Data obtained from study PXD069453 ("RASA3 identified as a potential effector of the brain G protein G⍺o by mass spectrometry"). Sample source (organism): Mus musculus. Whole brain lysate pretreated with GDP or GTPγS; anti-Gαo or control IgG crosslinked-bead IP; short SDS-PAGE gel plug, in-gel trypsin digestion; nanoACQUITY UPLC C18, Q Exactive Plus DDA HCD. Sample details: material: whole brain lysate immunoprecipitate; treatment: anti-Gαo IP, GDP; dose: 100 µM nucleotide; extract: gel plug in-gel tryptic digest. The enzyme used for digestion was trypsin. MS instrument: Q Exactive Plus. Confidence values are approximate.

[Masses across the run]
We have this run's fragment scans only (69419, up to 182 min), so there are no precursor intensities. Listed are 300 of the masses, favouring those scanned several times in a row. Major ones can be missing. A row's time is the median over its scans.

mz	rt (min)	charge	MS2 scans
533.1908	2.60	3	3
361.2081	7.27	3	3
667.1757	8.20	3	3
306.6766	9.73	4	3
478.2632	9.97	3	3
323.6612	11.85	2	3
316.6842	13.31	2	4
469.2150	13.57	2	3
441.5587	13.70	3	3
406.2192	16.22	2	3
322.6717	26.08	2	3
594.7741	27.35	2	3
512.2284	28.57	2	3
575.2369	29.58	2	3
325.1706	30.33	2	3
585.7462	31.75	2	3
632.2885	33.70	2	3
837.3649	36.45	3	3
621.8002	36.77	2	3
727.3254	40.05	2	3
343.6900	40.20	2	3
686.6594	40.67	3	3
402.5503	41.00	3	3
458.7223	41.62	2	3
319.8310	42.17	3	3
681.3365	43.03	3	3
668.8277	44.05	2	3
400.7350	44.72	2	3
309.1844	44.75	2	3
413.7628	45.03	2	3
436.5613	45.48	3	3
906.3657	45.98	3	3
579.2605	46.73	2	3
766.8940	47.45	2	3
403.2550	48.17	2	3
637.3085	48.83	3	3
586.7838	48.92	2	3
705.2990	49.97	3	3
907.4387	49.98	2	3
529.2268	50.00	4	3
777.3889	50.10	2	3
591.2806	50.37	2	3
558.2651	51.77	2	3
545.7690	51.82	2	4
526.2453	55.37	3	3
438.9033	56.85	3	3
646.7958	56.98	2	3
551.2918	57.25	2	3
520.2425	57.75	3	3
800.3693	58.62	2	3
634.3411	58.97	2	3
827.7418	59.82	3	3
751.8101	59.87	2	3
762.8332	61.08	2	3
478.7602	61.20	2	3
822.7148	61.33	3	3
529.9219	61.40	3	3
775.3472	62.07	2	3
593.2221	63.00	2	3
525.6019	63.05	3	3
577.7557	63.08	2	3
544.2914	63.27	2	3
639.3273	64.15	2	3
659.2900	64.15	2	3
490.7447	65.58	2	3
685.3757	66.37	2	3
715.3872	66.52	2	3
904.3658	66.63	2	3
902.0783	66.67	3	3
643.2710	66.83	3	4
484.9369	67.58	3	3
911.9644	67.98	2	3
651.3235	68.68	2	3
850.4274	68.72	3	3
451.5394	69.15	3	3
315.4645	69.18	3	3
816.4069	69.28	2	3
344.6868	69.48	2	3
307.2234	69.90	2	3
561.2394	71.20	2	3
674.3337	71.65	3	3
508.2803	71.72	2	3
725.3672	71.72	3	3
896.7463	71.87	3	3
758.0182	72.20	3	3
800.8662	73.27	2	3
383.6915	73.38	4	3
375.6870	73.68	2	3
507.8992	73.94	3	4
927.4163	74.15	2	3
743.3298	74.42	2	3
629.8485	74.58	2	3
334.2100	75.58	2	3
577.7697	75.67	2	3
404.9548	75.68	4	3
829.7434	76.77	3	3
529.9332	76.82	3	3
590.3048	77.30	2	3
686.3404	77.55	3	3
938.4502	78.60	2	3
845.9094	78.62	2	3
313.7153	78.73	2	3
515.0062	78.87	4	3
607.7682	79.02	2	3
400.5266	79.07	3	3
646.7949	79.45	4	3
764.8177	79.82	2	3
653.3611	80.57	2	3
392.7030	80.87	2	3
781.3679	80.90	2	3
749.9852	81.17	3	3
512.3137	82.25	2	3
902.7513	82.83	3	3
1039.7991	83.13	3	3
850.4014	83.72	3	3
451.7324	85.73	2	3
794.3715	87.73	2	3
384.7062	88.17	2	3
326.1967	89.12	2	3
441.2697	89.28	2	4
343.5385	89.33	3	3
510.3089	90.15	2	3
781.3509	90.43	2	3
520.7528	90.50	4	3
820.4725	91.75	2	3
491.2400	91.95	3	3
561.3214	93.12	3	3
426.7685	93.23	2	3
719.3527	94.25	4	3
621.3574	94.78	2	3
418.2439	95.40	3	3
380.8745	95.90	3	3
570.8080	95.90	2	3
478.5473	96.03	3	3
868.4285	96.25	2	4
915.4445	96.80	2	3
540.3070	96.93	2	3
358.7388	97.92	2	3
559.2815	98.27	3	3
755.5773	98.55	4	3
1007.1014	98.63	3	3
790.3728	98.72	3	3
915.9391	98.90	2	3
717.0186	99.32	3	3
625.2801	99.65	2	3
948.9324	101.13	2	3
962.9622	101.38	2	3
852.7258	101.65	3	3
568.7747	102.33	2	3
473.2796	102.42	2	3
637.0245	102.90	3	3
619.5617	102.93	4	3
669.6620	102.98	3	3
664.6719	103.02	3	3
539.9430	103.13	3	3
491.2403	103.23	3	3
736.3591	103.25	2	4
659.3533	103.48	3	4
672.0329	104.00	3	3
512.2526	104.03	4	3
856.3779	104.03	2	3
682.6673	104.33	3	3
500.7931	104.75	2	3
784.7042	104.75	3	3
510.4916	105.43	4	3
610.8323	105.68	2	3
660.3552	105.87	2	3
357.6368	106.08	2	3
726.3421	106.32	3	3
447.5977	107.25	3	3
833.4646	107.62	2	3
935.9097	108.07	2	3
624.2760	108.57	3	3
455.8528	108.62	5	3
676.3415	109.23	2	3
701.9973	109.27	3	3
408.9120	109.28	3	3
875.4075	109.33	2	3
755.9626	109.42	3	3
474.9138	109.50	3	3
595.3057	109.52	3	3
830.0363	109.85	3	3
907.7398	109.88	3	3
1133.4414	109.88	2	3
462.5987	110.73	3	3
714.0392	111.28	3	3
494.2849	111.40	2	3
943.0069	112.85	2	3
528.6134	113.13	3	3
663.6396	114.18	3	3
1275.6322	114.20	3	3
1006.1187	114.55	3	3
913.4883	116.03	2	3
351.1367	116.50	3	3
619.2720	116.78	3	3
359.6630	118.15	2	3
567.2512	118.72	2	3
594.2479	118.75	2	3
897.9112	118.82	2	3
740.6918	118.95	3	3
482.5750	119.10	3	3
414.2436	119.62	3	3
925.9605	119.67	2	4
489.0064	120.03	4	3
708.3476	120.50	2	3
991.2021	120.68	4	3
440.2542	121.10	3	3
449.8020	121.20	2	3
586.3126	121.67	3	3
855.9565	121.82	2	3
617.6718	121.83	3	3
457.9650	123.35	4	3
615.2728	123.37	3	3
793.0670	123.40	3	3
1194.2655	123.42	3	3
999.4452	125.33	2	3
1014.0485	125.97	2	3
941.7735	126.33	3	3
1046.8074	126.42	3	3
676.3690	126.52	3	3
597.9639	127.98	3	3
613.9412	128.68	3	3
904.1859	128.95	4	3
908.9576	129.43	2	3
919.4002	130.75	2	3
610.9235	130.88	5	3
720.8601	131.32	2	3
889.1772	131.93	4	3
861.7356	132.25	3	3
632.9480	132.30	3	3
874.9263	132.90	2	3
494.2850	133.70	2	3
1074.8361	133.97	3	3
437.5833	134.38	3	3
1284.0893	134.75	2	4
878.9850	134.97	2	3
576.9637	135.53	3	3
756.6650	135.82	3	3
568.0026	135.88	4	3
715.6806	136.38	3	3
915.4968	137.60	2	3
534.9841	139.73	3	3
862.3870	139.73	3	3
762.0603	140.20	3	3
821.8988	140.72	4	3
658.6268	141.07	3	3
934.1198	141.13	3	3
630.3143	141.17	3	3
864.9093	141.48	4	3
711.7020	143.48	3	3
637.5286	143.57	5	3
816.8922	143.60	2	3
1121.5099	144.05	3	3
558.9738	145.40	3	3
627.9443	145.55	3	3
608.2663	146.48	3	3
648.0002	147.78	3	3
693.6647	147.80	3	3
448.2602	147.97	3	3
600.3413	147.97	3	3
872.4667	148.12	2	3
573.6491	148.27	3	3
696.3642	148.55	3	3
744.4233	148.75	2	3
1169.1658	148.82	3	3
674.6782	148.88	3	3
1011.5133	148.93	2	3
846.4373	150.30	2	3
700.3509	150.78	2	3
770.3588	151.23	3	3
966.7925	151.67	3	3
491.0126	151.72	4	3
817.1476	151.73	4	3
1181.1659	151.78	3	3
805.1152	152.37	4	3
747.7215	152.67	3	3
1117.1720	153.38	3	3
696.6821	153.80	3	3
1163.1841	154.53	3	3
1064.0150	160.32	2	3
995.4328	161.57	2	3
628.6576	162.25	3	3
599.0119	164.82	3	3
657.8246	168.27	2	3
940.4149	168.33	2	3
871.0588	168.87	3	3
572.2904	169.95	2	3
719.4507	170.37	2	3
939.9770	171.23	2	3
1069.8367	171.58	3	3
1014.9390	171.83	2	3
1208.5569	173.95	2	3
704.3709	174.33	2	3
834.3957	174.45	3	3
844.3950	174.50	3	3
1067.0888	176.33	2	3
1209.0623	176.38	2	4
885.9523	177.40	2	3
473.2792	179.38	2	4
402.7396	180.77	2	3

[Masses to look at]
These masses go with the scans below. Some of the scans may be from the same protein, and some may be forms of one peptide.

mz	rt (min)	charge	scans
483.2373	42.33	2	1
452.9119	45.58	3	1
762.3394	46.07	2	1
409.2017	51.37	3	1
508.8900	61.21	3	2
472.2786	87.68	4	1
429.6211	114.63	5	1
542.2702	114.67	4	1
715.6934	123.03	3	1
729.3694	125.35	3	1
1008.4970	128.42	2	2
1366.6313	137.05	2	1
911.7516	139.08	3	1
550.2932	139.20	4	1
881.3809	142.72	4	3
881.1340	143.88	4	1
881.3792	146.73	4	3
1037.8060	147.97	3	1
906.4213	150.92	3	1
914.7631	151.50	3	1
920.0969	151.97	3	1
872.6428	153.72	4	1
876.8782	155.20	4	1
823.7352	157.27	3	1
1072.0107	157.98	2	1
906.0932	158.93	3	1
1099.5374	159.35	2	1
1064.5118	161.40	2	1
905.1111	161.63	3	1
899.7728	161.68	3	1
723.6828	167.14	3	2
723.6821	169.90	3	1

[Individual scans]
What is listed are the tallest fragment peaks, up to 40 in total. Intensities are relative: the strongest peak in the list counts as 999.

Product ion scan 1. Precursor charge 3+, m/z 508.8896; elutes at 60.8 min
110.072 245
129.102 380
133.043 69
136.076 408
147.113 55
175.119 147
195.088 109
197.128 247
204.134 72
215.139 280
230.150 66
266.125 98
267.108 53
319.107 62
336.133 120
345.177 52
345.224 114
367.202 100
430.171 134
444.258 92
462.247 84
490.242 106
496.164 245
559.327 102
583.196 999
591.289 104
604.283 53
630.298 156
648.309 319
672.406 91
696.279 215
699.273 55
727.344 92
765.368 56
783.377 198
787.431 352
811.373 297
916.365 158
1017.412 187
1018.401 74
Likeliest peptide: none found

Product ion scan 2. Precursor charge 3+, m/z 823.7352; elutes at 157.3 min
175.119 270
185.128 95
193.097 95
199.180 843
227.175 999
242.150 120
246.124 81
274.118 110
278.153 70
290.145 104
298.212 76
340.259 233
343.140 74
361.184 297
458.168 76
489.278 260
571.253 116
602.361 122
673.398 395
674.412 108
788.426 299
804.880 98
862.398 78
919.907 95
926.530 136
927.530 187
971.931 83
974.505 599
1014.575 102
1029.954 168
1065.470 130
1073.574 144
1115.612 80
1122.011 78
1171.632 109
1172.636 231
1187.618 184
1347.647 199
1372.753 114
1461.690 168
Likeliest peptide: LLLAGYDDFNC(cam)NVWDALKADR
Estimated confidence: 0.99
Fragment ions:
175.119 270 y1
185.128 95 int. LA
193.097 95 ?
199.180 843 a2
227.175 999 b2
242.150 120 int. LAG
246.124 81 ?
274.118 110 ?
278.153 70 ?
290.145 104 y2
298.212 76 int. LLA
340.259 233 b3
343.140 74 ?
361.184 297 y3
458.168 76 ?
489.278 260 y4
571.253 116 ?
602.361 122 y5
673.398 395 y6
674.412 108 ?
788.426 299 y7
804.880 98 y13++
862.398 78 y14++
919.907 95 y15++
926.530 136 ?
927.530 187 ?
971.931 83 ?
974.505 599 y8
1014.575 102 ?
1029.954 168 y17++
1065.470 130 y18++
1073.574 144 y9
1115.612 80 ?
1122.011 78 y19++
1171.632 109 ?
1172.636 231 ?
1187.618 184 y10
1347.647 199 y11
1372.753 114 ?
1461.690 168 y12

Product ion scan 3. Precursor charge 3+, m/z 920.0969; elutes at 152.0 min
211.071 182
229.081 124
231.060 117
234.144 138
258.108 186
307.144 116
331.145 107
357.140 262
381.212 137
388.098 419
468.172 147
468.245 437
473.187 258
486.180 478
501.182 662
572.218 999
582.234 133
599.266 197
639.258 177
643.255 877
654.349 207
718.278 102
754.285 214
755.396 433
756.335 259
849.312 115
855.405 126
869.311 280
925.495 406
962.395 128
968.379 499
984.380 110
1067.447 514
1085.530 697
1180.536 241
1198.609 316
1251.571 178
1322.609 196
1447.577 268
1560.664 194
Likeliest peptide: (ac)-ADQELMTYSHDNIIC(cam)GITSVSFSK
Estimated confidence: 0.75
Fragment ions:
211.071 182 b2-H2O
229.081 124 b2
231.060 117 ?
234.144 138 y2
258.108 186 int. QE
307.144 116 ?
331.145 107 int. IC(cam)G
357.140 262 b3
381.212 137 y3
388.098 419 ?
468.172 147 b4-H2O
468.245 437 y4
473.187 258 ?
486.180 478 b4
501.182 662 ?
572.218 999 ?
582.234 133 b5-NH3
599.266 197 b5
639.258 177 ?
643.255 877 ?
654.349 207 y6
718.278 102 ?
754.285 214 ?
755.396 433 y7
756.335 259 ?
849.312 115 ?
855.405 126 ?
869.311 280 ?
925.495 406 y9
962.395 128 ?
968.379 499 ?
984.380 110 ?
1067.447 514 ?
1085.530 697 y10
1180.536 241 b21-H2O++
1198.609 316 y11
1251.571 178 ?
1322.609 196 ?
1447.577 268 b12
1560.664 194 b13

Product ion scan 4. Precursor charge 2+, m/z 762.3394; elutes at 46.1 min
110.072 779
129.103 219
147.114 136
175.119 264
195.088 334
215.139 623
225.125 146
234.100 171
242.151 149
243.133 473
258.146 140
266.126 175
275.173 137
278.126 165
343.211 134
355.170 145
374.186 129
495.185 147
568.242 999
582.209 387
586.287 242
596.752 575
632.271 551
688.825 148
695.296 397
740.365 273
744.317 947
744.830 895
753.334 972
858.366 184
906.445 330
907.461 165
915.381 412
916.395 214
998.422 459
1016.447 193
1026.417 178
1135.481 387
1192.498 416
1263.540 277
Likeliest peptide: ELAGHTGYLSC(cam)C(cam)R
Estimated confidence: 0.99
Fragment ions:
110.072 779 immonium H
129.103 219 ?
147.114 136 ?
175.119 264 y1
195.088 334 int. GH
215.139 623 a2
225.125 146 b2-H2O
234.100 171 ?
242.151 149 int. LAG
243.133 473 b2
258.146 140 ?
266.126 175 int. AGH
275.173 137 ?
278.126 165 ?
343.211 134 ?
355.170 145 ?
374.186 129 ?
495.185 147 y3
568.242 999 y9-H2O++
582.209 387 y4
586.287 242 ?
596.752 575 y10-H2O++
632.271 551 y11-H2O++
688.825 148 y12-H2O++
695.296 397 y5
740.365 273 ?
744.317 947 ?
744.830 895 ?
753.334 972 prec-H2O++
858.366 184 y6
906.445 330 ?
907.461 165 ?
915.381 412 y7
916.395 214 ?
998.422 459 y8-H2O
1016.447 193 y8
1026.417 178 ?
1135.481 387 y9-H2O
1192.498 416 y10-H2O
1263.540 277 y11-H2O

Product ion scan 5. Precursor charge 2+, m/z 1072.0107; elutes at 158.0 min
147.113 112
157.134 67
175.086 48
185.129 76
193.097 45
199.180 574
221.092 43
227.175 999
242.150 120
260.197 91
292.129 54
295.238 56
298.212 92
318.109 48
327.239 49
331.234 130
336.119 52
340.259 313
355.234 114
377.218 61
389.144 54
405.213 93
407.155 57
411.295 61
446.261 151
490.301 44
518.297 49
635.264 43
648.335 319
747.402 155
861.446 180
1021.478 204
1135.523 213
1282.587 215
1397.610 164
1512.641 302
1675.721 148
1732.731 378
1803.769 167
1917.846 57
Compared with scan 2, this peptide measures about 326.18 Da lighter. Shared peaks include that scan's b2 and b3. Shifted by that mass: scan 2's y8 to 648.335 (y5 here), y9 to 747.402 (y6 here), y11 to 1021.478 (y8 here), y12 to 1135.523 (y9 here).
Likeliest peptide: LLLAGYDDFNC(cam)NVW(ox)DALK
Estimated confidence: 0.90
Fragment ions:
147.113 112 y1
157.134 67 int. LA-CO
175.086 48 ?
185.129 76 int. LA
193.097 45 int. GY-CO
199.180 574 a2
221.092 43 int. GY
227.175 999 b2
242.150 120 int. LAG
260.197 91 y2
292.129 54 int. AGY
295.238 56 ?
298.212 92 int. LLA
318.109 48 int. W(ox)D
327.239 49 ?
331.234 130 y3
336.119 52 int. GYD
340.259 313 b3
355.234 114 int. LLAG
377.218 61 ?
389.144 54 int. W(ox)DA
405.213 93 int. LAGY
407.155 57 int. AGYD
411.295 61 b4
446.261 151 y4
490.301 44 ?
518.297 49 ?
635.264 43 ?
648.335 319 y5
747.402 155 y6
861.446 180 b8
1021.478 204 y8
1135.523 213 y9
1282.587 215 b11
1397.610 164 y11
1512.641 302 y12
1675.721 148 y13
1732.731 378 y14
1803.769 167 y15
1917.846 57 ?

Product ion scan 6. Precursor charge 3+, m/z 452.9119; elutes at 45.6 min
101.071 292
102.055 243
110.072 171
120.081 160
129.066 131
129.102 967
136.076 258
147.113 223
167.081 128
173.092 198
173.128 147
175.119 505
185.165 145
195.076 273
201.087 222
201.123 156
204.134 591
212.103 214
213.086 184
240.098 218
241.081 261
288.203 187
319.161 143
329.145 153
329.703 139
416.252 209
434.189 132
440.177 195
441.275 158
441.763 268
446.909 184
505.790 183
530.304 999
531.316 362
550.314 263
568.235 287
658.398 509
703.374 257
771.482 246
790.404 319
Likeliest peptide: QEAEQLKNQIR
Estimated confidence: 0.99
Fragment ions:
101.071 292 a1
102.055 243 immonium E
110.072 171 ?
120.081 160 ?
129.066 131 ?
129.102 967 ?
136.076 258 ?
147.113 223 ?
167.081 128 ?
173.092 198 int. EA-CO
173.128 147 ?
175.119 505 y1
185.165 145 ?
195.076 273 ?
201.087 222 int. EA
201.123 156 ?
204.134 591 ?
212.103 214 ?
213.086 184 ?
240.098 218 b2-H2O
241.081 261 b2-NH3
288.203 187 y2
319.161 143 ?
329.145 153 b3
329.703 139 y5++
416.252 209 ?
434.189 132 ?
440.177 195 b4-H2O
441.275 158 ?
441.763 268 y7-NH3++
446.909 184 prec-H2O+++
505.790 183 y8-H2O++
530.304 999 y4
531.316 362 ?
550.314 263 y9++
568.235 287 b5-H2O
658.398 509 y5
703.374 257 ?
771.482 246 y6
790.404 319 ?

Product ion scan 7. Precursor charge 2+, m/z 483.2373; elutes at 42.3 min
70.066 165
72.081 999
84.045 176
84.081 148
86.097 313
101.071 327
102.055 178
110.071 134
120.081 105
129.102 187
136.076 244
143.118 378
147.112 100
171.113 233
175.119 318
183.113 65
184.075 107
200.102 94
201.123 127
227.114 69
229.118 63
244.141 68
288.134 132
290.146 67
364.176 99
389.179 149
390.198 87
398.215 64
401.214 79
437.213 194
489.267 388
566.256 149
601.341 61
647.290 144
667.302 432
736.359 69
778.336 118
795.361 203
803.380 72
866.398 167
Likeliest peptide: VAQTEFDR
Estimated confidence: 0.99
Fragment ions:
70.066 165 ?
72.081 999 immonium V
84.045 176 immonium E-H2O
84.081 148 ?
86.097 313 ?
101.071 327 immonium Q
102.055 178 immonium E
110.071 134 ?
120.081 105 immonium F
129.102 187 ?
136.076 244 ?
143.118 378 a2
147.112 100 ?
171.113 233 b2
175.119 318 y1
183.113 65 ?
184.075 107 ?
200.102 94 int. AQ
201.123 127 ?
227.114 69 ?
229.118 63 ?
244.141 68 ?
288.134 132 ?
290.146 67 y2
364.176 99 ?
389.179 149 y6-H2O++
390.198 87 ?
398.215 64 ?
401.214 79 ?
437.213 194 y3
489.267 388 ?
566.256 149 y4
601.341 61 ?
647.290 144 ?
667.302 432 y5
736.359 69 ?
778.336 118 y6-NH3
795.361 203 y6
803.380 72 ?
866.398 167 y7

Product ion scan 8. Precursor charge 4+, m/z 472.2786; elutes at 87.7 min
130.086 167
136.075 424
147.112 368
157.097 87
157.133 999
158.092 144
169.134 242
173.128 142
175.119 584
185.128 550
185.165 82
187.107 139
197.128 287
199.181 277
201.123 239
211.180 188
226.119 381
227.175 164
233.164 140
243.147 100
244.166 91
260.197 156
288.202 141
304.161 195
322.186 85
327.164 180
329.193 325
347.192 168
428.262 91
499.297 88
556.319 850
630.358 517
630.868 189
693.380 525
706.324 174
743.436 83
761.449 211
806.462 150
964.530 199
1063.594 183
Likeliest peptide: ALVTNKPVVSALHGAVPGR
Estimated confidence: 0.99
Fragment ions:
130.086 167 ?
136.075 424 ?
147.112 368 ?
157.097 87 ?
157.133 999 a2
158.092 144 y1-NH3
169.134 242 int. PV-CO
173.128 142 int. VT-CO
175.119 584 y1
185.128 550 b2
185.165 82 ?
187.107 139 int. VS
197.128 287 int. PV
199.181 277 ?
201.123 239 int. VT
211.180 188 ?
226.119 381 ?
227.175 164 ?
233.164 140 ?
243.147 100 int. NK
244.166 91 ?
260.197 156 ?
288.202 141 ?
304.161 195 ?
322.186 85 y10+++
327.164 180 ?
329.193 325 y3
347.192 168 y7++
428.262 91 y4
499.297 88 ?
556.319 850 y6
630.358 517 y13++
630.868 189 ?
693.380 525 y7
706.324 174 ?
743.436 83 ?
761.449 211 ?
806.462 150 y8
964.530 199 y10
1063.594 183 y11

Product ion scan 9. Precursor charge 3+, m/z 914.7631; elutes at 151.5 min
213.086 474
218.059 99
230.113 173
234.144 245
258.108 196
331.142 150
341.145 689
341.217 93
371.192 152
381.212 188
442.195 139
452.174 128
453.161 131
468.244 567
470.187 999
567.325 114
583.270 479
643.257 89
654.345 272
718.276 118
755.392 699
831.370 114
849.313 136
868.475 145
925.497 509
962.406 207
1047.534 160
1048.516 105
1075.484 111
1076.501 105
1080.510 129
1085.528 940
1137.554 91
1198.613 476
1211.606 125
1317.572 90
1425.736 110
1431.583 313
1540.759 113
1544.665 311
Likeliest peptide: (+26)-ADQELMTYSHDNIIC(cam)GITSVSFSK
Estimated confidence: 0.85
Fragment ions:
213.086 474 b2
218.059 99 int. C(cam)G
230.113 173 int. QE-CO
234.144 245 y2
258.108 196 int. QE
331.142 150 int. IC(cam)G
341.145 689 b3
341.217 93 int. NII
371.192 152 int. QEL
381.212 188 y3
442.195 139 a4
452.174 128 b4-H2O
453.161 131 b4-NH3
468.244 567 y4
470.187 999 b4
567.325 114 ?
583.270 479 b5
643.257 89 ?
654.345 272 y6
718.276 118 ?
755.392 699 y7
831.370 114 ?
849.313 136 ?
868.475 145 y8
925.497 509 y9
962.406 207 ?
1047.534 160 ?
1048.516 105 ?
1075.484 111 ?
1076.501 105 ?
1080.510 129 y19++
1085.528 940 y10
1137.554 91 ?
1198.613 476 y11
1211.606 125 ?
1317.572 90 ?
1425.736 110 y13
1431.583 313 b12
1540.759 113 y14
1544.665 311 b13

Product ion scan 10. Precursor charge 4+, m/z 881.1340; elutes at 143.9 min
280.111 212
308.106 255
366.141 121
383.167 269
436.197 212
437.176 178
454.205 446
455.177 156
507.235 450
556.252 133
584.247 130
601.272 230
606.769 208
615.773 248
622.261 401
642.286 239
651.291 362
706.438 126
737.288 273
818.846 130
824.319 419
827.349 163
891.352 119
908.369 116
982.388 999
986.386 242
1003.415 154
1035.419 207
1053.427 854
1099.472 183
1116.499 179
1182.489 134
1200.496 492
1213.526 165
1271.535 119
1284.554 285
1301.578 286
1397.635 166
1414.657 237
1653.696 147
Likeliest peptide: QTFTGHESDINAIC(cam)FFPNGNAFATGSDDATC(cam)R
Estimated confidence: 0.90
Fragment ions:
280.111 212 int. C(cam)F-CO
308.106 255 int. C(cam)F
366.141 121 ?
383.167 269 int. PNGN
436.197 212 y3
437.176 178 ?
454.205 446 int. PNGNA
455.177 156 int. C(cam)FF
507.235 450 y4
556.252 133 ?
584.247 130 ?
601.272 230 int. PNGNAF
606.769 208 b11-H2O++
615.773 248 b11++
622.261 401 y5
642.286 239 b12-H2O++
651.291 362 b12++
706.438 126 ?
737.288 273 y6
818.846 130 ?
824.319 419 y7
827.349 163 y16++
891.352 119 ?
908.369 116 ?
982.388 999 y9
986.386 242 b9-NH3
1003.415 154 b9
1035.419 207 y10-H2O
1053.427 854 y10
1099.472 183 b10-NH3
1116.499 179 b10
1182.489 134 y11-H2O
1200.496 492 y11
1213.526 165 ?
1271.535 119 y12
1284.554 285 b12-NH3
1301.578 286 b12
1397.635 166 b13-NH3
1414.657 237 b13
1653.696 147 y16

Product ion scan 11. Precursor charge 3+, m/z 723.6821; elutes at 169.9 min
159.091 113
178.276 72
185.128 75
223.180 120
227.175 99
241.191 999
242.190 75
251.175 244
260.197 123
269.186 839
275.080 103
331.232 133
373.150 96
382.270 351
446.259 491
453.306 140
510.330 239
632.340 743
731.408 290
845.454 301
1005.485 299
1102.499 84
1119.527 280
Compared with scan 5, the neutral mass is about 26.02 Da heavier. Shared peaks include scan 5's y2, y3 and y4.
Likeliest peptide: (ac)-LLLAGYDDFNC(cam)NVWDALK
Estimated confidence: 0.90
Fragment ions:
159.091 113 immonium W
178.276 72 ?
185.128 75 int. LA
223.180 120 ?
227.175 99 int. LL
241.191 999 a2
242.190 75 ?
251.175 244 b2-H2O
260.197 123 y2
269.186 839 b2
275.080 103 int. NC(cam)
331.232 133 y3
373.150 96 int. WDA
382.270 351 b3
446.259 491 y4
453.306 140 b4
510.330 239 b5
632.340 743 y5
731.408 290 y6
845.454 301 y7
1005.485 299 y8
1102.499 84 y9-NH3
1119.527 280 y9

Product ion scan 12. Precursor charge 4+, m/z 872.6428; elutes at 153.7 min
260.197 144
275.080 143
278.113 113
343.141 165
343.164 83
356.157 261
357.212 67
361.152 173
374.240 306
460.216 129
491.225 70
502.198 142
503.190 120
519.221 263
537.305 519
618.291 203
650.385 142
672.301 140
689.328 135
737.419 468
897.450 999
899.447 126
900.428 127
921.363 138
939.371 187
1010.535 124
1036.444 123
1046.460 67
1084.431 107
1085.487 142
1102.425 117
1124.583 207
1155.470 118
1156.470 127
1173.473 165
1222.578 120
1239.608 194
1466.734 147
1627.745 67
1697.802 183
Likeliest peptide: SSWVM(ox)TC(cam)AYAPSGNYVAC(cam)GGLDNIC(cam)SIYNLK
Estimated confidence: 0.99
Fragment ions:
260.197 144 y2
275.080 143 int. C(cam)GG
278.113 113 int. NY
343.141 165 b3-H2O
343.164 83 int. LDN
356.157 261 int. PSGN
357.212 67 y3-NH3
361.152 173 b3
374.240 306 y3
460.216 129 b4
491.225 70 ?
502.198 142 ?
503.190 120 int. DNIC(cam)
519.221 263 int. PSGNY
537.305 519 y4
618.291 203 int. PSGNYV
650.385 142 y5
672.301 140 ?
689.328 135 ?
737.419 468 y6
897.450 999 y7
899.447 126 ?
900.428 127 ?
921.363 138 b8-H2O
939.371 187 b8
1010.535 124 y8
1036.444 123 ?
1046.460 67 ?
1084.431 107 b9-H2O
1085.487 142 ?
1102.425 117 b9
1124.583 207 y9
1155.470 118 b10-H2O
1156.470 127 b10-H2O 13C
1173.473 165 b10
1222.578 120 y10-NH3
1239.608 194 y10
1466.734 147 y13
1627.745 67 ?
1697.802 183 y15

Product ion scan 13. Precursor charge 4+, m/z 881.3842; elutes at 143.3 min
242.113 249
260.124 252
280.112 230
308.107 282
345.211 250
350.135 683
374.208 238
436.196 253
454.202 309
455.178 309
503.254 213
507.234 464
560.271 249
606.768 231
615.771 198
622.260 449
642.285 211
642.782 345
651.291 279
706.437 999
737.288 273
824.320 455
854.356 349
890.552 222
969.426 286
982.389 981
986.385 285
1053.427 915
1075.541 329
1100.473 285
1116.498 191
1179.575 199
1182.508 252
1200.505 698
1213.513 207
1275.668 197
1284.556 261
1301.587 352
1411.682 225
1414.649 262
Likeliest peptide: QTFTGHESDINAIC(cam)FFPNGNAFATGSDDATC(cam)R selected as M+1
Estimated confidence: 0.80
Runners-up: QTFTGHESDINAIC(cam)FFPN(deam)GNAFATGSDDATC(cam)R - 0.10
Fragment ions (top candidate):
242.113 249 ?
260.124 252 ?
280.112 230 int. C(cam)F-CO
308.107 282 int. C(cam)F
345.211 250 ?
350.135 683 ?
374.208 238 ?
436.196 253 y3
454.202 309 int. PNGNA
455.178 309 int. C(cam)FF
503.254 213 ?
507.234 464 y4
560.271 249 ?
606.768 231 b11-H2O++
615.771 198 b11++
622.260 449 y5
642.285 211 b12-H2O++
642.782 345 b12-NH3++
651.291 279 b12++
706.437 999 ?
737.288 273 y6
824.320 455 y7
854.356 349 ?
890.552 222 ?
969.426 286 ?
982.389 981 y9
986.385 285 b9-NH3
1053.427 915 y10
1075.541 329 ?
1100.473 285 ?
1116.498 191 b10
1179.575 199 ?
1182.508 252 ?
1200.505 698 y11
1213.513 207 b11-NH3
1275.668 197 ?
1284.556 261 b12-NH3
1301.587 352 b12
1411.682 225 ?
1414.649 262 b13

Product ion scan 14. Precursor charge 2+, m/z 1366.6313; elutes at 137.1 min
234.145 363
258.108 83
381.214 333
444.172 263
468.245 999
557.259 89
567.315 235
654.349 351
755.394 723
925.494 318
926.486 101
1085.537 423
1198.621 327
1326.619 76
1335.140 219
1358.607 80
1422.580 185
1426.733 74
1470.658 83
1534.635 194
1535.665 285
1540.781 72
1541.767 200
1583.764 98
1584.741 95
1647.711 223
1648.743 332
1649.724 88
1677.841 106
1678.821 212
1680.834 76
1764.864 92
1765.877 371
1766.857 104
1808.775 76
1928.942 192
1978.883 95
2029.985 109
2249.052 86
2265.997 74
Against scan 9, the neutral mass is about 10.02 Da lighter. Shared peaks include that scan's y3, y4, y6, y7, y9, y10, y11 and y14. Moved by the same mass: that scan's b13 to 1534.635.
Likeliest peptide: ADQELM(ox)TYSHDNIIC(cam)GITSVSFSK
Estimated confidence: 0.99
Fragment ions:
234.145 363 y2
258.108 83 int. QE
381.214 333 y3
444.172 263 b4
468.245 999 y4
557.259 89 b5
567.315 235 y5
654.349 351 y6
755.394 723 y7
925.494 318 y9
926.486 101 ?
1085.537 423 y10
1198.621 327 y11
1326.619 76 ?
1335.140 219 ?
1358.607 80 ?
1422.580 185 ?
1426.733 74 ?
1470.658 83 b13-CH4SO
1534.635 194 b13
1535.665 285 ?
1540.781 72 y14
1541.767 200 ?
1583.764 98 ?
1584.741 95 ?
1647.711 223 b14
1648.743 332 ?
1649.724 88 ?
1677.841 106 y15
1678.821 212 ?
1680.834 76 ?
1764.864 92 y16
1765.877 371 ?
1766.857 104 ?
1808.775 76 ?
1928.942 192 ?
1978.883 95 ?
2029.985 109 ?
2249.052 86 ?
2265.997 74 ?

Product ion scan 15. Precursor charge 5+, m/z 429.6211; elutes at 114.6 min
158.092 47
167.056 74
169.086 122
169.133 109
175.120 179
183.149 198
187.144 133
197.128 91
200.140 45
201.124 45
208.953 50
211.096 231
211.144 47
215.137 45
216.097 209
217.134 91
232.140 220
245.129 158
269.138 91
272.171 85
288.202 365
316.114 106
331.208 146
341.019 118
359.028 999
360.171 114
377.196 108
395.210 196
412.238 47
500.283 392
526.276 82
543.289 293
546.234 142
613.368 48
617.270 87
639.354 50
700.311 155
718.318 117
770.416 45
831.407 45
Likeliest peptide: KAC(cam)ADATLSQITNNIDPVGR
Estimated confidence: 0.99
Fragment ions:
158.092 47 y1-NH3
167.056 74 ?
169.086 122 ?
169.133 109 ?
175.120 179 y1
183.149 198 ?
187.144 133 ?
197.128 91 ?
200.140 45 b2
201.124 45 ?
208.953 50 ?
211.096 231 ?
211.144 47 ?
215.137 45 ?
216.097 209 ?
217.134 91 ?
232.140 220 y2
245.129 158 ?
269.138 91 ?
272.171 85 ?
288.202 365 ?
316.114 106 ?
331.208 146 y3
341.019 118 ?
359.028 999 ?
360.171 114 b3
377.196 108 y7-NH3++
395.210 196 ?
412.238 47 ?
500.283 392 ?
526.276 82 ?
543.289 293 y5
546.234 142 b5
613.368 48 ?
617.270 87 b6
639.354 50 ?
700.311 155 b7-H2O
718.318 117 b7
770.416 45 y7
831.407 45 b8

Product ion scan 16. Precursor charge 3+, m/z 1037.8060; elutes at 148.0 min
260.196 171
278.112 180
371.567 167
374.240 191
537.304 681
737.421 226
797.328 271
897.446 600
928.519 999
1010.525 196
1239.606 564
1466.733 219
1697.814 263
Relative to scan 12, this peptide measures about 376.15 Da lighter. Recurring here: scan 12's y3, y4, y6, y7, y8, y10, y13 and y15. Moved by the same mass: scan 12's b10 to 797.328 (b7 here).
Likeliest peptide: VMTC(cam)AYAPSGNYVAC(cam)GGLDNIC(cam)SIYNLK
Estimated confidence: 0.90
Fragment ions:
260.196 171 y2
278.112 180 int. NY
371.567 167 ?
374.240 191 y3
537.304 681 y4
737.421 226 y6
797.328 271 b7
897.446 600 y7
928.519 999 ?
1010.525 196 y8
1239.606 564 y10
1466.733 219 y13
1697.814 263 y15

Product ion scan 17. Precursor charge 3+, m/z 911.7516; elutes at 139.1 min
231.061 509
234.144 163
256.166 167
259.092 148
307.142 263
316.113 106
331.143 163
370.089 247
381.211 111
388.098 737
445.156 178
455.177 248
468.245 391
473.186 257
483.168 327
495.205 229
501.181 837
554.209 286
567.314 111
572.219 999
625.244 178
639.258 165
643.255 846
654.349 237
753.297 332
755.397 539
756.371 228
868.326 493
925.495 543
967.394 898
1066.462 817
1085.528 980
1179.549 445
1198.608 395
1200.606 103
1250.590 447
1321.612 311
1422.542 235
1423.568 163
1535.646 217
Compared with scan 14, the neutral mass is about 0.98 Da heavier. Shared peaks include scan 14's y3, y4, y5, y6, y7, y9, y10 and y11. Shifted by that mass: scan 14's b4 to 445.156, b13 to 1535.646.
Likeliest peptide: ADQ(deam)ELM(ox)TYSHDNIIC(cam)GITSVSFSK
Estimated confidence: 0.90
Fragment ions:
231.061 509 ?
234.144 163 y2
256.166 167 ?
259.092 148 ?
307.142 263 ?
316.113 106 b3
331.143 163 int. IC(cam)G
370.089 247 ?
381.211 111 y3
388.098 737 ?
445.156 178 b4
455.177 248 ?
468.245 391 y4
473.186 257 ?
483.168 327 ?
495.205 229 ?
501.181 837 ?
554.209 286 ?
567.314 111 y5
572.219 999 ?
625.244 178 ?
639.258 165 ?
643.255 846 ?
654.349 237 y6
753.297 332 ?
755.397 539 y7
756.371 228 ?
868.326 493 ?
925.495 543 y9
967.394 898 ?
1066.462 817 ?
1085.528 980 y10
1179.549 445 ?
1198.608 395 y11
1200.606 103 ?
1250.590 447 ?
1321.612 311 ?
1422.542 235 b12
1423.568 163 ?
1535.646 217 b13

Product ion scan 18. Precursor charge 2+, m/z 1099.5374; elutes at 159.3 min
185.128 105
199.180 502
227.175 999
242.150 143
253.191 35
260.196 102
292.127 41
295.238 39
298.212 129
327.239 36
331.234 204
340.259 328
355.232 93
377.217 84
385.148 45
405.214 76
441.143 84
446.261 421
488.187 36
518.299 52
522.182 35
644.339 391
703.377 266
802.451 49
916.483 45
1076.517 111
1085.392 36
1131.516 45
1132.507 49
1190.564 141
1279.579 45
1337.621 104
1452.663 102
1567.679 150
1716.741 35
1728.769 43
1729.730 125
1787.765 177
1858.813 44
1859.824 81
Compared with scan 2, the neutral mass is about 271.12 Da lighter. Recurring here: scan 2's b2 and b3. Moved by the same mass: that scan's y5 to 331.234 (y3 here), y8 to 703.377 (y6 here), y9 to 802.451 (y7 here), y10 to 916.483 (y8 here), y11 to 1076.517 (y9 here).
Likeliest peptide: LLLAGYDDFNC(cam)NVWDALKA
Estimated confidence: 0.98
Fragment ions:
185.128 105 int. LA
199.180 502 a2
227.175 999 b2
242.150 143 int. LAG
253.191 35 ?
260.196 102 ?
292.127 41 int. AGY
295.238 39 ?
298.212 129 int. LLA
327.239 36 ?
331.234 204 y3
340.259 328 b3
355.232 93 int. LLAG
377.217 84 ?
385.148 45 ?
405.214 76 int. LAGY
441.143 84 ?
446.261 421 ?
488.187 36 ?
518.299 52 ?
522.182 35 ?
644.339 391 ?
703.377 266 y6
802.451 49 y7
916.483 45 y8
1076.517 111 y9
1085.392 36 ?
1131.516 45 ?
1132.507 49 ?
1190.564 141 y10
1279.579 45 ?
1337.621 104 y11
1452.663 102 y12
1567.679 150 y13
1716.741 35 ?
1728.769 43 ?
1729.730 125 ?
1787.765 177 y15
1858.813 44 y16
1859.824 81 y16 13C

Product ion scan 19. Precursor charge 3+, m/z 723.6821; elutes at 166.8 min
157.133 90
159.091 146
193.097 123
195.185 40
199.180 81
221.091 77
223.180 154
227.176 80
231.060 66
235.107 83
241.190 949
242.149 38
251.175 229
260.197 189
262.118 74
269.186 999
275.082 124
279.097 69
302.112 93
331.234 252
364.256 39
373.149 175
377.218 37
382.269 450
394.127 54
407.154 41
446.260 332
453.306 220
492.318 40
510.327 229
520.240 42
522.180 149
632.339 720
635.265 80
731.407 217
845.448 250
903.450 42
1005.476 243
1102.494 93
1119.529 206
Same precursor as scan 11, but 3 min earlier. Shared peaks include that scan's y2, y3, y4, y5, y6, y7, y8 and y9.
Likeliest peptide: (ac)-LLLAGYDDFNC(cam)NVWDALK
Estimated confidence: 0.90
Fragment ions:
157.133 90 ?
159.091 146 immonium W
193.097 123 int. GY-CO
195.185 40 ?
199.180 81 int. LL-CO
221.091 77 int. GY
223.180 154 ?
227.176 80 int. LL
231.060 66 int. DD
235.107 83 ?
241.190 949 a2
242.149 38 int. LAG
251.175 229 b2-H2O
260.197 189 y2
262.118 74 int. FN
269.186 999 b2
275.082 124 int. NC(cam)
279.097 69 int. YD
302.112 93 int. WD
331.234 252 y3
364.256 39 b3-H2O
373.149 175 int. WDA
377.218 37 ?
382.269 450 b3
394.127 54 int. YDD
407.154 41 int. AGYD
446.260 332 y4
453.306 220 b4
492.318 40 b5-H2O
510.327 229 b5
520.240 42 ?
522.180 149 ?
632.339 720 y5
635.265 80 ?
731.407 217 y6
845.448 250 y7
903.450 42 b8
1005.476 243 y8
1102.494 93 y9-NH3
1119.529 206 y9

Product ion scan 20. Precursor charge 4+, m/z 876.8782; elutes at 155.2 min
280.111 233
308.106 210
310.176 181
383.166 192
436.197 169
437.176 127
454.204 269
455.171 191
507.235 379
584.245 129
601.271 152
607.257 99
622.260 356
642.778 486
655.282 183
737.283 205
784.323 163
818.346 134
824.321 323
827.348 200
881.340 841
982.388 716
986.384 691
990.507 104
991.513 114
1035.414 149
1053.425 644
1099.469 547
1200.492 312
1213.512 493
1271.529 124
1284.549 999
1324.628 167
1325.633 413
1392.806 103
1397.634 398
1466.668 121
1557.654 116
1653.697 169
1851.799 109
Against scan 10, this peptide measures about 17.02 Da lighter. The peaks in common include scan 10's y6, y7, y9, y10, y11, y12, y16 and y16++. Shifted by that mass, divided by the ion's charge: that scan's b9 to 986.384, b10 to 1099.469, b11++ to 607.257, b12 to 1284.549, b12++ to 642.778.
Likeliest peptide: (pyro)-QTFTGHESDINAIC(cam)FFPNGNAFATGSDDATC(cam)R
Estimated confidence: 0.99
Fragment ions:
280.111 233 int. C(cam)F-CO
308.106 210 int. C(cam)F
310.176 181 ?
383.166 192 int. PNGN
436.197 169 y3
437.176 127 ?
454.204 269 int. PNGNA
455.171 191 int. C(cam)FF
507.235 379 y4
584.245 129 ?
601.271 152 int. PNGNAF
607.257 99 b11++
622.260 356 y5
642.778 486 b12++
655.282 183 b6
737.283 205 y6
784.323 163 b7
818.346 134 y16-H2O++
824.321 323 y7
827.348 200 y16++
881.340 841 y8
982.388 716 y9
986.384 691 b9
990.507 104 ?
991.513 114 ?
1035.414 149 y10-H2O
1053.425 644 y10
1099.469 547 b10
1200.492 312 y11
1213.512 493 b11
1271.529 124 y12
1284.549 999 b12
1324.628 167 ?
1325.633 413 ?
1392.806 103 ?
1397.634 398 b13
1466.668 121 ?
1557.654 116 b14
1653.697 169 y16
1851.799 109 b16

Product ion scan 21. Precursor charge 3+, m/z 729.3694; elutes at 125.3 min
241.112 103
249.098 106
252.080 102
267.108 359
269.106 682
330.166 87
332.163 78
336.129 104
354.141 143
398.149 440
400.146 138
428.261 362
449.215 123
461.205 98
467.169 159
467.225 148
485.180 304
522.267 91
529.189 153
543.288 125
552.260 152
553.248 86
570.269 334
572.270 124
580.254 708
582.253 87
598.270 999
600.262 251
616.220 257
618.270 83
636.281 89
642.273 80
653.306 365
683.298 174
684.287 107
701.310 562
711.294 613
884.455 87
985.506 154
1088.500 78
Likeliest peptide: (ac)-KAC(cam)ADATLSQITNNIDPVGR
Estimated confidence: 0.25
Fragment ions:
241.112 103 ?
249.098 106 ?
252.080 102 ?
267.108 359 ?
269.106 682 ?
330.166 87 ?
332.163 78 ?
336.129 104 ?
354.141 143 ?
398.149 440 ?
400.146 138 ?
428.261 362 y4
449.215 123 ?
461.205 98 ?
467.169 159 ?
467.225 148 ?
485.180 304 ?
522.267 91 ?
529.189 153 ?
543.288 125 y5
552.260 152 ?
553.248 86 ?
570.269 334 ?
572.270 124 ?
580.254 708 ?
582.253 87 ?
598.270 999 ?
600.262 251 ?
616.220 257 ?
618.270 83 ?
636.281 89 ?
642.273 80 ?
653.306 365 ?
683.298 174 ?
684.287 107 ?
701.310 562 ?
711.294 613 ?
884.455 87 y8
985.506 154 y9
1088.500 78 b10

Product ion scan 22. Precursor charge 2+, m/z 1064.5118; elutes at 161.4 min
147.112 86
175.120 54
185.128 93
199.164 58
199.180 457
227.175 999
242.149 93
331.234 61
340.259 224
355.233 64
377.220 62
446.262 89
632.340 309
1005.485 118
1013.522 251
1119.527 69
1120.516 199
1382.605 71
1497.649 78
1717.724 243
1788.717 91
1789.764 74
Relative to scan 5, this peptide measures about 15.00 Da lighter. Recurring here: that scan's b2, b3, y1, y3 and y4. Moved by the same mass: scan 5's y9 to 1120.516, y11 to 1382.605, y12 to 1497.649, y14 to 1717.724.
Likeliest peptide: LLLAGYDDFN(deam)C(cam)NVWDALK
Estimated confidence: 0.90
Runners-up: LLLAGYDDFNC(cam)N(deam)VWDALK - 0.05
Same sequence; the site is what is uncertain.
Fragment ions (top candidate):
147.112 86 y1
175.120 54 ?
185.128 93 int. LA
199.164 58 ?
199.180 457 a2
227.175 999 b2
242.149 93 int. LAG
331.234 61 y3
340.259 224 b3
355.233 64 int. LLAG
377.220 62 ?
446.262 89 y4
632.340 309 y5
1005.485 118 y8
1013.522 251 ?
1119.527 69 ?
1120.516 199 y9
1382.605 71 y11
1497.649 78 y12
1717.724 243 y14
1788.717 91 ?
1789.764 74 ?

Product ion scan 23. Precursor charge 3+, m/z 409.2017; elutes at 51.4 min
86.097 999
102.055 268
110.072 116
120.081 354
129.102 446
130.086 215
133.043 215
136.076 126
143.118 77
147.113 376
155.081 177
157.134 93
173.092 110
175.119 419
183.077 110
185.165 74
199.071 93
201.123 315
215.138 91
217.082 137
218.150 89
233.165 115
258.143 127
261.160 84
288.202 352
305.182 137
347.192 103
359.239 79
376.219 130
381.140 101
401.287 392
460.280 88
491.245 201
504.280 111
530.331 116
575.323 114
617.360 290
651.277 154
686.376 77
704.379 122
Likeliest peptide: LFVSGAC(cam)DASAK
Estimated confidence: 0.99
Fragment ions:
86.097 999 immonium L/I
102.055 268 ?
110.072 116 ?
120.081 354 immonium F
129.102 446 y1-H2O
130.086 215 y1-NH3
133.043 215 immonium C(cam)
136.076 126 ?
143.118 77 ?
147.113 376 y1
155.081 177 ?
157.134 93 ?
173.092 110 ?
175.119 419 ?
183.077 110 ?
185.165 74 ?
199.071 93 ?
201.123 315 y2-NH3
215.138 91 ?
217.082 137 ?
218.150 89 y2
233.165 115 a2
258.143 127 ?
261.160 84 b2
288.202 352 ?
305.182 137 y3
347.192 103 ?
359.239 79 ?
376.219 130 y4
381.140 101 ?
401.287 392 ?
460.280 88 ?
491.245 201 y5
504.280 111 b5
530.331 116 ?
575.323 114 b6
617.360 290 ?
651.277 154 y6
686.376 77 ?
704.379 122 ?

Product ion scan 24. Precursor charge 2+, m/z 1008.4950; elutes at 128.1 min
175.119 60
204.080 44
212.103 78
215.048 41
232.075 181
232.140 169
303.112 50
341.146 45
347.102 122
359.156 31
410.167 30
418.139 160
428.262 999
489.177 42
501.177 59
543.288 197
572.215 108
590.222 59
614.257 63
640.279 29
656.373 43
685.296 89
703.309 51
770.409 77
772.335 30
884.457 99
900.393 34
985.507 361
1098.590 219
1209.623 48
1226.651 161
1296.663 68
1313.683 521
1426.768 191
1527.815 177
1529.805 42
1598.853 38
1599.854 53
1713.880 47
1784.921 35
Against scan 15, the neutral mass is about 128.09 Da lighter. The peaks in common include scan 15's y1, y2, y5 and y7. Shifted by that mass: scan 15's b3 to 232.075 (b2 here), b5 to 418.139 (b4 here), b6 to 489.177 (b5 here), b7 to 590.222 (b6 here), b8 to 703.309 (b7 here).
Likeliest peptide: AC(cam)ADATLSQITNNIDPVGR
Estimated confidence: 0.99
Fragment ions:
175.119 60 y1
204.080 44 a2
212.103 78 ?
215.048 41 ?
232.075 181 b2
232.140 169 y2
303.112 50 b3
341.146 45 ?
347.102 122 int. C(cam)AD
359.156 31 int. ADAT
410.167 30 ?
418.139 160 b4
428.262 999 y4
489.177 42 b5
501.177 59 ?
543.288 197 y5
572.215 108 b6-H2O
590.222 59 b6
614.257 63 ?
640.279 29 ?
656.373 43 y6
685.296 89 b7-H2O
703.309 51 b7
770.409 77 y7
772.335 30 b8-H2O
884.457 99 y8
900.393 34 b9-H2O
985.507 361 y9
1098.590 219 y10
1209.623 48 y11-NH3
1226.651 161 y11
1296.663 68 y12-NH3
1313.683 521 y12
1426.768 191 y13
1527.815 177 y14
1529.805 42 ?
1598.853 38 y15
1599.854 53 y15 13C
1713.880 47 y16
1784.921 35 y17

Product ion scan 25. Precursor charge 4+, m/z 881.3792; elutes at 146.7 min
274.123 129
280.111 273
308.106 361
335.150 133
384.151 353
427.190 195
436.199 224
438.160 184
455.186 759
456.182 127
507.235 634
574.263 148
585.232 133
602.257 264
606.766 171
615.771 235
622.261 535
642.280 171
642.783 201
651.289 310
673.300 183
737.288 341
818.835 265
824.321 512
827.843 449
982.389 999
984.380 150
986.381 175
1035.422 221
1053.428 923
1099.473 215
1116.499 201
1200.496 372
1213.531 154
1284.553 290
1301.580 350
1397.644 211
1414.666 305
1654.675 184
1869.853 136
Against scan 10, the neutral mass is about 0.98 Da heavier. Shared peaks include scan 10's y3, y4, y5, y6, y7, y9, y10 and y11. Moved by the same mass, divided by the ion's charge: scan 10's y16 to 1654.675, y16++ to 827.843.
Likeliest peptide: QTFTGHESDINAIC(cam)FFPN(deam)GNAFATGSDDATC(cam)R
Estimated confidence: 0.75
Runners-up: QTFTGHESDINAIC(cam)FFPNGN(deam)AFATGSDDATC(cam)R - 0.10
Same sequence; the site is what is uncertain.
Fragment ions (top candidate):
274.123 129 int. IC(cam)
280.111 273 int. C(cam)F-CO
308.106 361 int. C(cam)F
335.150 133 y2
384.151 353 int. PN(deam)GN
427.190 195 ?
436.199 224 y3
438.160 184 ?
455.186 759 int. PN(deam)GNA
456.182 127 ?
507.235 634 y4
574.263 148 ?
585.232 133 ?
602.257 264 int. PN(deam)GNAF
606.766 171 b11-H2O++
615.771 235 b11++
622.261 535 y5
642.280 171 b12-H2O++
642.783 201 b12-NH3++
651.289 310 b12++
673.300 183 ?
737.288 341 y6
818.835 265 y16-H2O++
824.321 512 y7
827.843 449 y16++
982.389 999 y9
984.380 150 ?
986.381 175 b9-NH3
1035.422 221 y10-H2O
1053.428 923 y10
1099.473 215 b10-NH3
1116.499 201 b10
1200.496 372 y11
1213.531 154 ?
1284.553 290 b12-NH3
1301.580 350 b12
1397.644 211 b13-NH3
1414.666 305 b13
1654.675 184 y16
1869.853 136 ?

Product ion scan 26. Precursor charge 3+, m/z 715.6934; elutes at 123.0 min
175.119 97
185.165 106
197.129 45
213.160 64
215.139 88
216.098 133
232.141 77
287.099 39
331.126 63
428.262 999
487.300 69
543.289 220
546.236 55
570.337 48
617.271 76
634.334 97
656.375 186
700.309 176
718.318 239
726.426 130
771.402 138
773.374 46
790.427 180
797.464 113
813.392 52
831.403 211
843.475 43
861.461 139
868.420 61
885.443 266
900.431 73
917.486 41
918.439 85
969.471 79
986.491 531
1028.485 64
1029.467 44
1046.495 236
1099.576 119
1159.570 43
Relative to scan 15, this peptide measures about 0.99 Da heavier. The peaks in common include that scan's b5, b6, b7, b8, y1, y2 and y5. Moved by the same mass: that scan's y7 to 771.402.
Likeliest peptide: KAC(cam)ADATLSQITNN(deam)IDPVGR
Estimated confidence: 0.98
Fragment ions:
175.119 97 y1
185.165 106 ?
197.129 45 int. PV
213.160 64 ?
215.139 88 int. TL
216.098 133 int. SQ
232.141 77 y2
287.099 39 ?
331.126 63 int. TNN(deam)
428.262 999 y4
487.300 69 ?
543.289 220 y5
546.236 55 b5
570.337 48 ?
617.271 76 b6
634.334 97 ?
656.375 186 y6
700.309 176 b7-H2O
718.318 239 b7
726.426 130 ?
771.402 138 y7
773.374 46 ?
790.427 180 ?
797.464 113 ?
813.392 52 b8-H2O
831.403 211 b8
843.475 43 ?
861.461 139 ?
868.420 61 y8-NH3
885.443 266 y8
900.431 73 b9-H2O
917.486 41 ?
918.439 85 b9
969.471 79 y9-NH3
986.491 531 y9
1028.485 64 b10-H2O
1029.467 44 b10-NH3
1046.495 236 b10
1099.576 119 y10
1159.570 43 b11

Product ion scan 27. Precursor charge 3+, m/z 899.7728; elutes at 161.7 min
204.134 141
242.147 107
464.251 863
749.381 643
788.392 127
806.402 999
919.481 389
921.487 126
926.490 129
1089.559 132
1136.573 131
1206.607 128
Likeliest peptide: VTNGELLAQYMAEAASELGPSTPYGK
Estimated confidence: 0.90
Fragment ions:
204.134 141 y2
242.147 107 ?
464.251 863 y4
749.381 643 y7
788.392 127 y8-H2O
806.402 999 y8
919.481 389 y9
921.487 126 ?
926.490 129 b9
1089.559 132 b10
1136.573 131 ?
1206.607 128 y12

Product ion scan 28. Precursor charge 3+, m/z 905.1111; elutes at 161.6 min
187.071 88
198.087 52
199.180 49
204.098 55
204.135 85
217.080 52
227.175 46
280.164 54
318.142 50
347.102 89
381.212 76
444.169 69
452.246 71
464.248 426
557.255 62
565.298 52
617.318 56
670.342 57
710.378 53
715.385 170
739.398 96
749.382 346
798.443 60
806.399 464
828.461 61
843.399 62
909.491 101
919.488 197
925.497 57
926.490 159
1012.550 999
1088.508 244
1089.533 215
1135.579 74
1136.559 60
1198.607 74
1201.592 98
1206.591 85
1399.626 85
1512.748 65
Against scan 27, the neutral mass is about 16.01 Da heavier. Shared peaks include that scan's b9, y2, y4, y7, y8, y9 and y12.
Likeliest peptide: VTNGELLAQYM(ox)AEAASELGPSTPYGK
Estimated confidence: 0.90
Fragment ions:
187.071 88 ?
198.087 52 ?
199.180 49 ?
204.098 55 ?
204.135 85 y2
217.080 52 ?
227.175 46 ?
280.164 54 ?
318.142 50 int. PYG
347.102 89 ?
381.212 76 ?
444.169 69 ?
452.246 71 ?
464.248 426 y4
557.255 62 ?
565.298 52 y5
617.318 56 ?
670.342 57 ?
710.378 53 b7-NH3
715.385 170 ?
739.398 96 ?
749.382 346 y7
798.443 60 b8
806.399 464 y8
828.461 61 ?
843.399 62 ?
909.491 101 ?
919.488 197 y9
925.497 57 ?
926.490 159 b9
1012.550 999 ?
1088.508 244 ?
1089.533 215 ?
1135.579 74 y11
1136.559 60 ?
1198.607 74 ?
1201.592 98 ?
1206.591 85 y12
1399.626 85 ?
1512.748 65 ?

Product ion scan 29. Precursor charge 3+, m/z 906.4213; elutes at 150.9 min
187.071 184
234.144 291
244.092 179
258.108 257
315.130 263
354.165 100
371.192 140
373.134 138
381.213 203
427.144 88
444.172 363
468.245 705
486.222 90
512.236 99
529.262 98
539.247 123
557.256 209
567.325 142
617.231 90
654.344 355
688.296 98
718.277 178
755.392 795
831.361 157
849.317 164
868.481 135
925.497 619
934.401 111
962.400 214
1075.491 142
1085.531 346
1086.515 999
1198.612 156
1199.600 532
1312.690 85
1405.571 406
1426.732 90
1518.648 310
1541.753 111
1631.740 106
Likeliest peptide: ADQELMTYSHDNIIC(cam)GITSVSFSK selected as M+1
Estimated confidence: 0.55
Fragment ions:
187.071 184 b2
234.144 291 y2
244.092 179 int. DQ
258.108 257 int. QE
315.130 263 b3
354.165 100 ?
371.192 140 int. QEL
373.134 138 int. DQE
381.213 203 y3
427.144 88 b4-NH3
444.172 363 b4
468.245 705 y4
486.222 90 int. DQEL
512.236 99 ?
529.262 98 a5
539.247 123 b5-H2O
557.256 209 b5
567.325 142 ?
617.231 90 ?
654.344 355 y6
688.296 98 b6
718.277 178 ?
755.392 795 y7
831.361 157 ?
849.317 164 ?
868.481 135 y8
925.497 619 y9
934.401 111 b8-H2O
962.400 214 ?
1075.491 142 ?
1085.531 346 y10
1086.515 999 ?
1198.612 156 y11
1199.600 532 ?
1312.690 85 ?
1405.571 406 b12
1426.732 90 ?
1518.648 310 b13
1541.753 111 ?
1631.740 106 b14

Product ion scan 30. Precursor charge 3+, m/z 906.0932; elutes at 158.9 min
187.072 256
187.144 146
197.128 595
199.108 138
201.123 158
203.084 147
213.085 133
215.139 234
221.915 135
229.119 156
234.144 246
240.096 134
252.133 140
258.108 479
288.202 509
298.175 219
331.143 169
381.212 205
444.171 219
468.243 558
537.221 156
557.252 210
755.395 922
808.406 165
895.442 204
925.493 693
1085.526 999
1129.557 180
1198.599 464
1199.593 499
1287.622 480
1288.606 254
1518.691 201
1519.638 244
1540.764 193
Compared with scan 14, this peptide measures about 15.99 Da lighter. Shared peaks include that scan's y2, y3, y4, y7, y9, y10, y11 and y14.
Likeliest peptide: ADQELMTYSHDNIIC(cam)GITSVSFSK
Estimated confidence: 0.90
Fragment ions:
187.072 256 b2
187.144 146 int. IT-CO
197.128 595 int. IT-H2O
199.108 138 ?
201.123 158 ?
203.084 147 ?
213.085 133 ?
215.139 234 int. IT
221.915 135 ?
229.119 156 ?
234.144 246 y2
240.096 134 int. QE-H2O
252.133 140 ?
258.108 479 int. QE
288.202 509 ?
298.175 219 ?
331.143 169 int. IC(cam)G
381.212 205 y3
444.171 219 b4
468.243 558 y4
537.221 156 ?
557.252 210 b5
755.395 922 y7
808.406 165 ?
895.442 204 ?
925.493 693 y9
1085.526 999 y10
1129.557 180 ?
1198.599 464 y11
1199.593 499 y11 13C
1287.622 480 ?
1288.606 254 ?
1518.691 201 ?
1519.638 244 ?
1540.764 193 y14

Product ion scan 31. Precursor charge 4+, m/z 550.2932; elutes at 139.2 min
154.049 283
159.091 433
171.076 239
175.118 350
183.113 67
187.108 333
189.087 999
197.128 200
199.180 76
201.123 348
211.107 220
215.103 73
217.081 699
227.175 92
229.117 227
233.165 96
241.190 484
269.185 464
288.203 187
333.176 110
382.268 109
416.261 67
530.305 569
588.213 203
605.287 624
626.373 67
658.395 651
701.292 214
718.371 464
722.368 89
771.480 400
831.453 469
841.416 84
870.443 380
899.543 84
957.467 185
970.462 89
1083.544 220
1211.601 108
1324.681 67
Relative to scan 6, this peptide measures about 841.43 Da heavier. Recurring here: that scan's y1, y2, y4, y5 and y6.
Likeliest peptide: SELDQLRQEAEQLKNQIR
Estimated confidence: 0.90
Fragment ions:
154.049 283 ?
159.091 433 ?
171.076 239 ?
175.118 350 y1
183.113 67 ?
187.108 333 ?
189.087 999 a2
197.128 200 ?
199.180 76 ?
201.123 348 ?
211.107 220 ?
215.103 73 ?
217.081 699 b2
227.175 92 ?
229.117 227 ?
233.165 96 ?
241.190 484 ?
269.185 464 ?
288.203 187 y2
333.176 110 ?
382.268 109 ?
416.261 67 y3
530.305 569 y4
588.213 203 ?
605.287 624 ?
626.373 67 ?
658.395 651 y5
701.292 214 ?
718.371 464 ?
722.368 89 ?
771.480 400 y6
831.453 469 ?
841.416 84 ?
870.443 380 ?
899.543 84 y7
957.467 185 ?
970.462 89 ?
1083.544 220 ?
1211.601 108 ?
1324.681 67 ?

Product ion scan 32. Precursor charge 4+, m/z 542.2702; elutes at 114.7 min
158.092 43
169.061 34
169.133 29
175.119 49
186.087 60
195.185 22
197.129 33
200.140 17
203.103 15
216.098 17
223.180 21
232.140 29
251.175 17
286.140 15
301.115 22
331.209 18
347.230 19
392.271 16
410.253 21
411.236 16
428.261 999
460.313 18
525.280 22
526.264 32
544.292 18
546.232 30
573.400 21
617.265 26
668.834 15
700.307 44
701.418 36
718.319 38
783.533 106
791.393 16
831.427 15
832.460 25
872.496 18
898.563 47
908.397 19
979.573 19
Likeliest peptide: KAC(cam)ADATLSQITNNIDPVGR and a sodium ion in place of a proton (+21.982 Da), position not fixed by the fragments
Estimated confidence: 0.40
Fragment ions:
158.092 43 y1-NH3
169.061 34 ?
169.133 29 int. PV-CO
175.119 49 y1
186.087 60 ?
195.185 22 ?
197.129 33 int. PV
200.140 17 b2
203.103 15 ?
216.098 17 int. SQ
223.180 21 ?
232.140 29 y2
251.175 17 ?
286.140 15 ?
301.115 22 ?
331.209 18 y3
347.230 19 ?
392.271 16 ?
410.253 21 y4-H2O
411.236 16 y4-NH3
428.261 999 y4
460.313 18 ?
525.280 22 ?
526.264 32 ?
544.292 18 ?
546.232 30 b5
573.400 21 ?
617.265 26 b6
668.834 15 ?
700.307 44 b7-H2O
701.418 36 ?
718.319 38 b7
783.533 106 ?
791.393 16 ?
831.427 15 ?
832.460 25 ?
872.496 18 ?
898.563 47 ?
908.397 19 ?
979.573 19 ?

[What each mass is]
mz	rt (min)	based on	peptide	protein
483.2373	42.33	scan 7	VAQTEFDR	Sh3glb2
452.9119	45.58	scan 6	QEAEQLKNQIR	Gnb1
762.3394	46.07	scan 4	ELAGHTGYLSC(cam)C(cam)R	Gnb1
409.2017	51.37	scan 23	LFVSGAC(cam)DASAK	Gnb1
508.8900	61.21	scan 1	unassigned	-
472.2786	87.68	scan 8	ALVTNKPVVSALHGAVPGR	Grin2b
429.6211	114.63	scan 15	KAC(cam)ADATLSQITNNIDPVGR	Gnb1
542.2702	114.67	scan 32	KAC(cam)ADATLSQITNNIDPVGR with a sodium ion in place of a proton (+21.982 Da); the site is not settled (only a guess)	Gnb1, if the peptide is right
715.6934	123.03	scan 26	KAC(cam)ADATLSQITNN(deam)IDPVGR	Gnb1
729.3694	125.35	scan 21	(ac)-KAC(cam)ADATLSQITNNIDPVGR (only a guess)	Gnb1, if the peptide is right
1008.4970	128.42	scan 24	AC(cam)ADATLSQITNNIDPVGR	Gnb1
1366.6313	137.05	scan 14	ADQELM(ox)TYSHDNIIC(cam)GITSVSFSK	Gnb1
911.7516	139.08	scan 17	ADQ(deam)ELM(ox)TYSHDNIIC(cam)GITSVSFSK	Gnb1
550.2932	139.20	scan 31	SELDQLRQEAEQLKNQIR	Gnb1
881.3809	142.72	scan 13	QTFTGHESDINAIC(cam)FFPNGNAFATGSDDATC(cam)R selected as M+1 (modification uncertain)	Gnb1
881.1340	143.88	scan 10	QTFTGHESDINAIC(cam)FFPNGNAFATGSDDATC(cam)R	Gnb1
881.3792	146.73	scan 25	QTFTGHESDINAIC(cam)FFPN(deam)GNAFATGSDDATC(cam)R (site uncertain)	Gnb1
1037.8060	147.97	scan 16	VMTC(cam)AYAPSGNYVAC(cam)GGLDNIC(cam)SIYNLK	Gnb1 (or a close relative)
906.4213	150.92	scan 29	ADQELMTYSHDNIIC(cam)GITSVSFSK selected as M+1 (uncertain)	Gnb1, if the peptide is right
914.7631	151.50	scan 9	(+26)-ADQELMTYSHDNIIC(cam)GITSVSFSK	Gnb1
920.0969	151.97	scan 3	(ac)-ADQELMTYSHDNIIC(cam)GITSVSFSK (uncertain)	Gnb1, if the peptide is right
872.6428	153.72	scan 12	SSWVM(ox)TC(cam)AYAPSGNYVAC(cam)GGLDNIC(cam)SIYNLK	Gnb1 (or a close relative)
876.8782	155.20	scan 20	(pyro)-QTFTGHESDINAIC(cam)FFPNGNAFATGSDDATC(cam)R	Gnb1
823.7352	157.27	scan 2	LLLAGYDDFNC(cam)NVWDALKADR	Gnb1
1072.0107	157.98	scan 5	LLLAGYDDFNC(cam)NVW(ox)DALK	Gnb1
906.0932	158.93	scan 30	ADQELMTYSHDNIIC(cam)GITSVSFSK	Gnb1
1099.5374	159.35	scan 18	LLLAGYDDFNC(cam)NVWDALKA	Gnb1
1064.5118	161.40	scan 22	LLLAGYDDFN(deam)C(cam)NVWDALK (site uncertain)	Gnb1
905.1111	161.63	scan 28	VTNGELLAQYM(ox)AEAASELGPSTPYGK	Sh3glb2
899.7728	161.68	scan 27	VTNGELLAQYMAEAASELGPSTPYGK	Sh3glb2
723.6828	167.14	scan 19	(ac)-LLLAGYDDFNC(cam)NVWDALK	Gnb1
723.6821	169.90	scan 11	(ac)-LLLAGYDDFNC(cam)NVWDALK	Gnb1

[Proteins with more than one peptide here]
- Scans 2, 4, 5, 6, 9, 10, 11, 12, 13, 14, 15, 16, 17, 18, 19, 20, 22, 23, 24, 25, 26, 30 and 31: 13 peptides of Guanine nucleotide-binding protein G(I)/G(S)/G(T) subunit beta-1 (Gnb1, P62874). These scans cover residues 2-19, 23-42, 97-127, 138-150, 198-209, 220-251, 257-280 and 284-304 of its 340 residues. 2 of the peptides could also come from a close relative. Scans 3, 21, 29 and 32 may belong here too.
- Scans 7, 27 and 28: 2 peptides of Endophilin-B2 (Sh3glb2, Q8R3V5). These scans cover residues 88-113 and 223-230 of its 400 residues.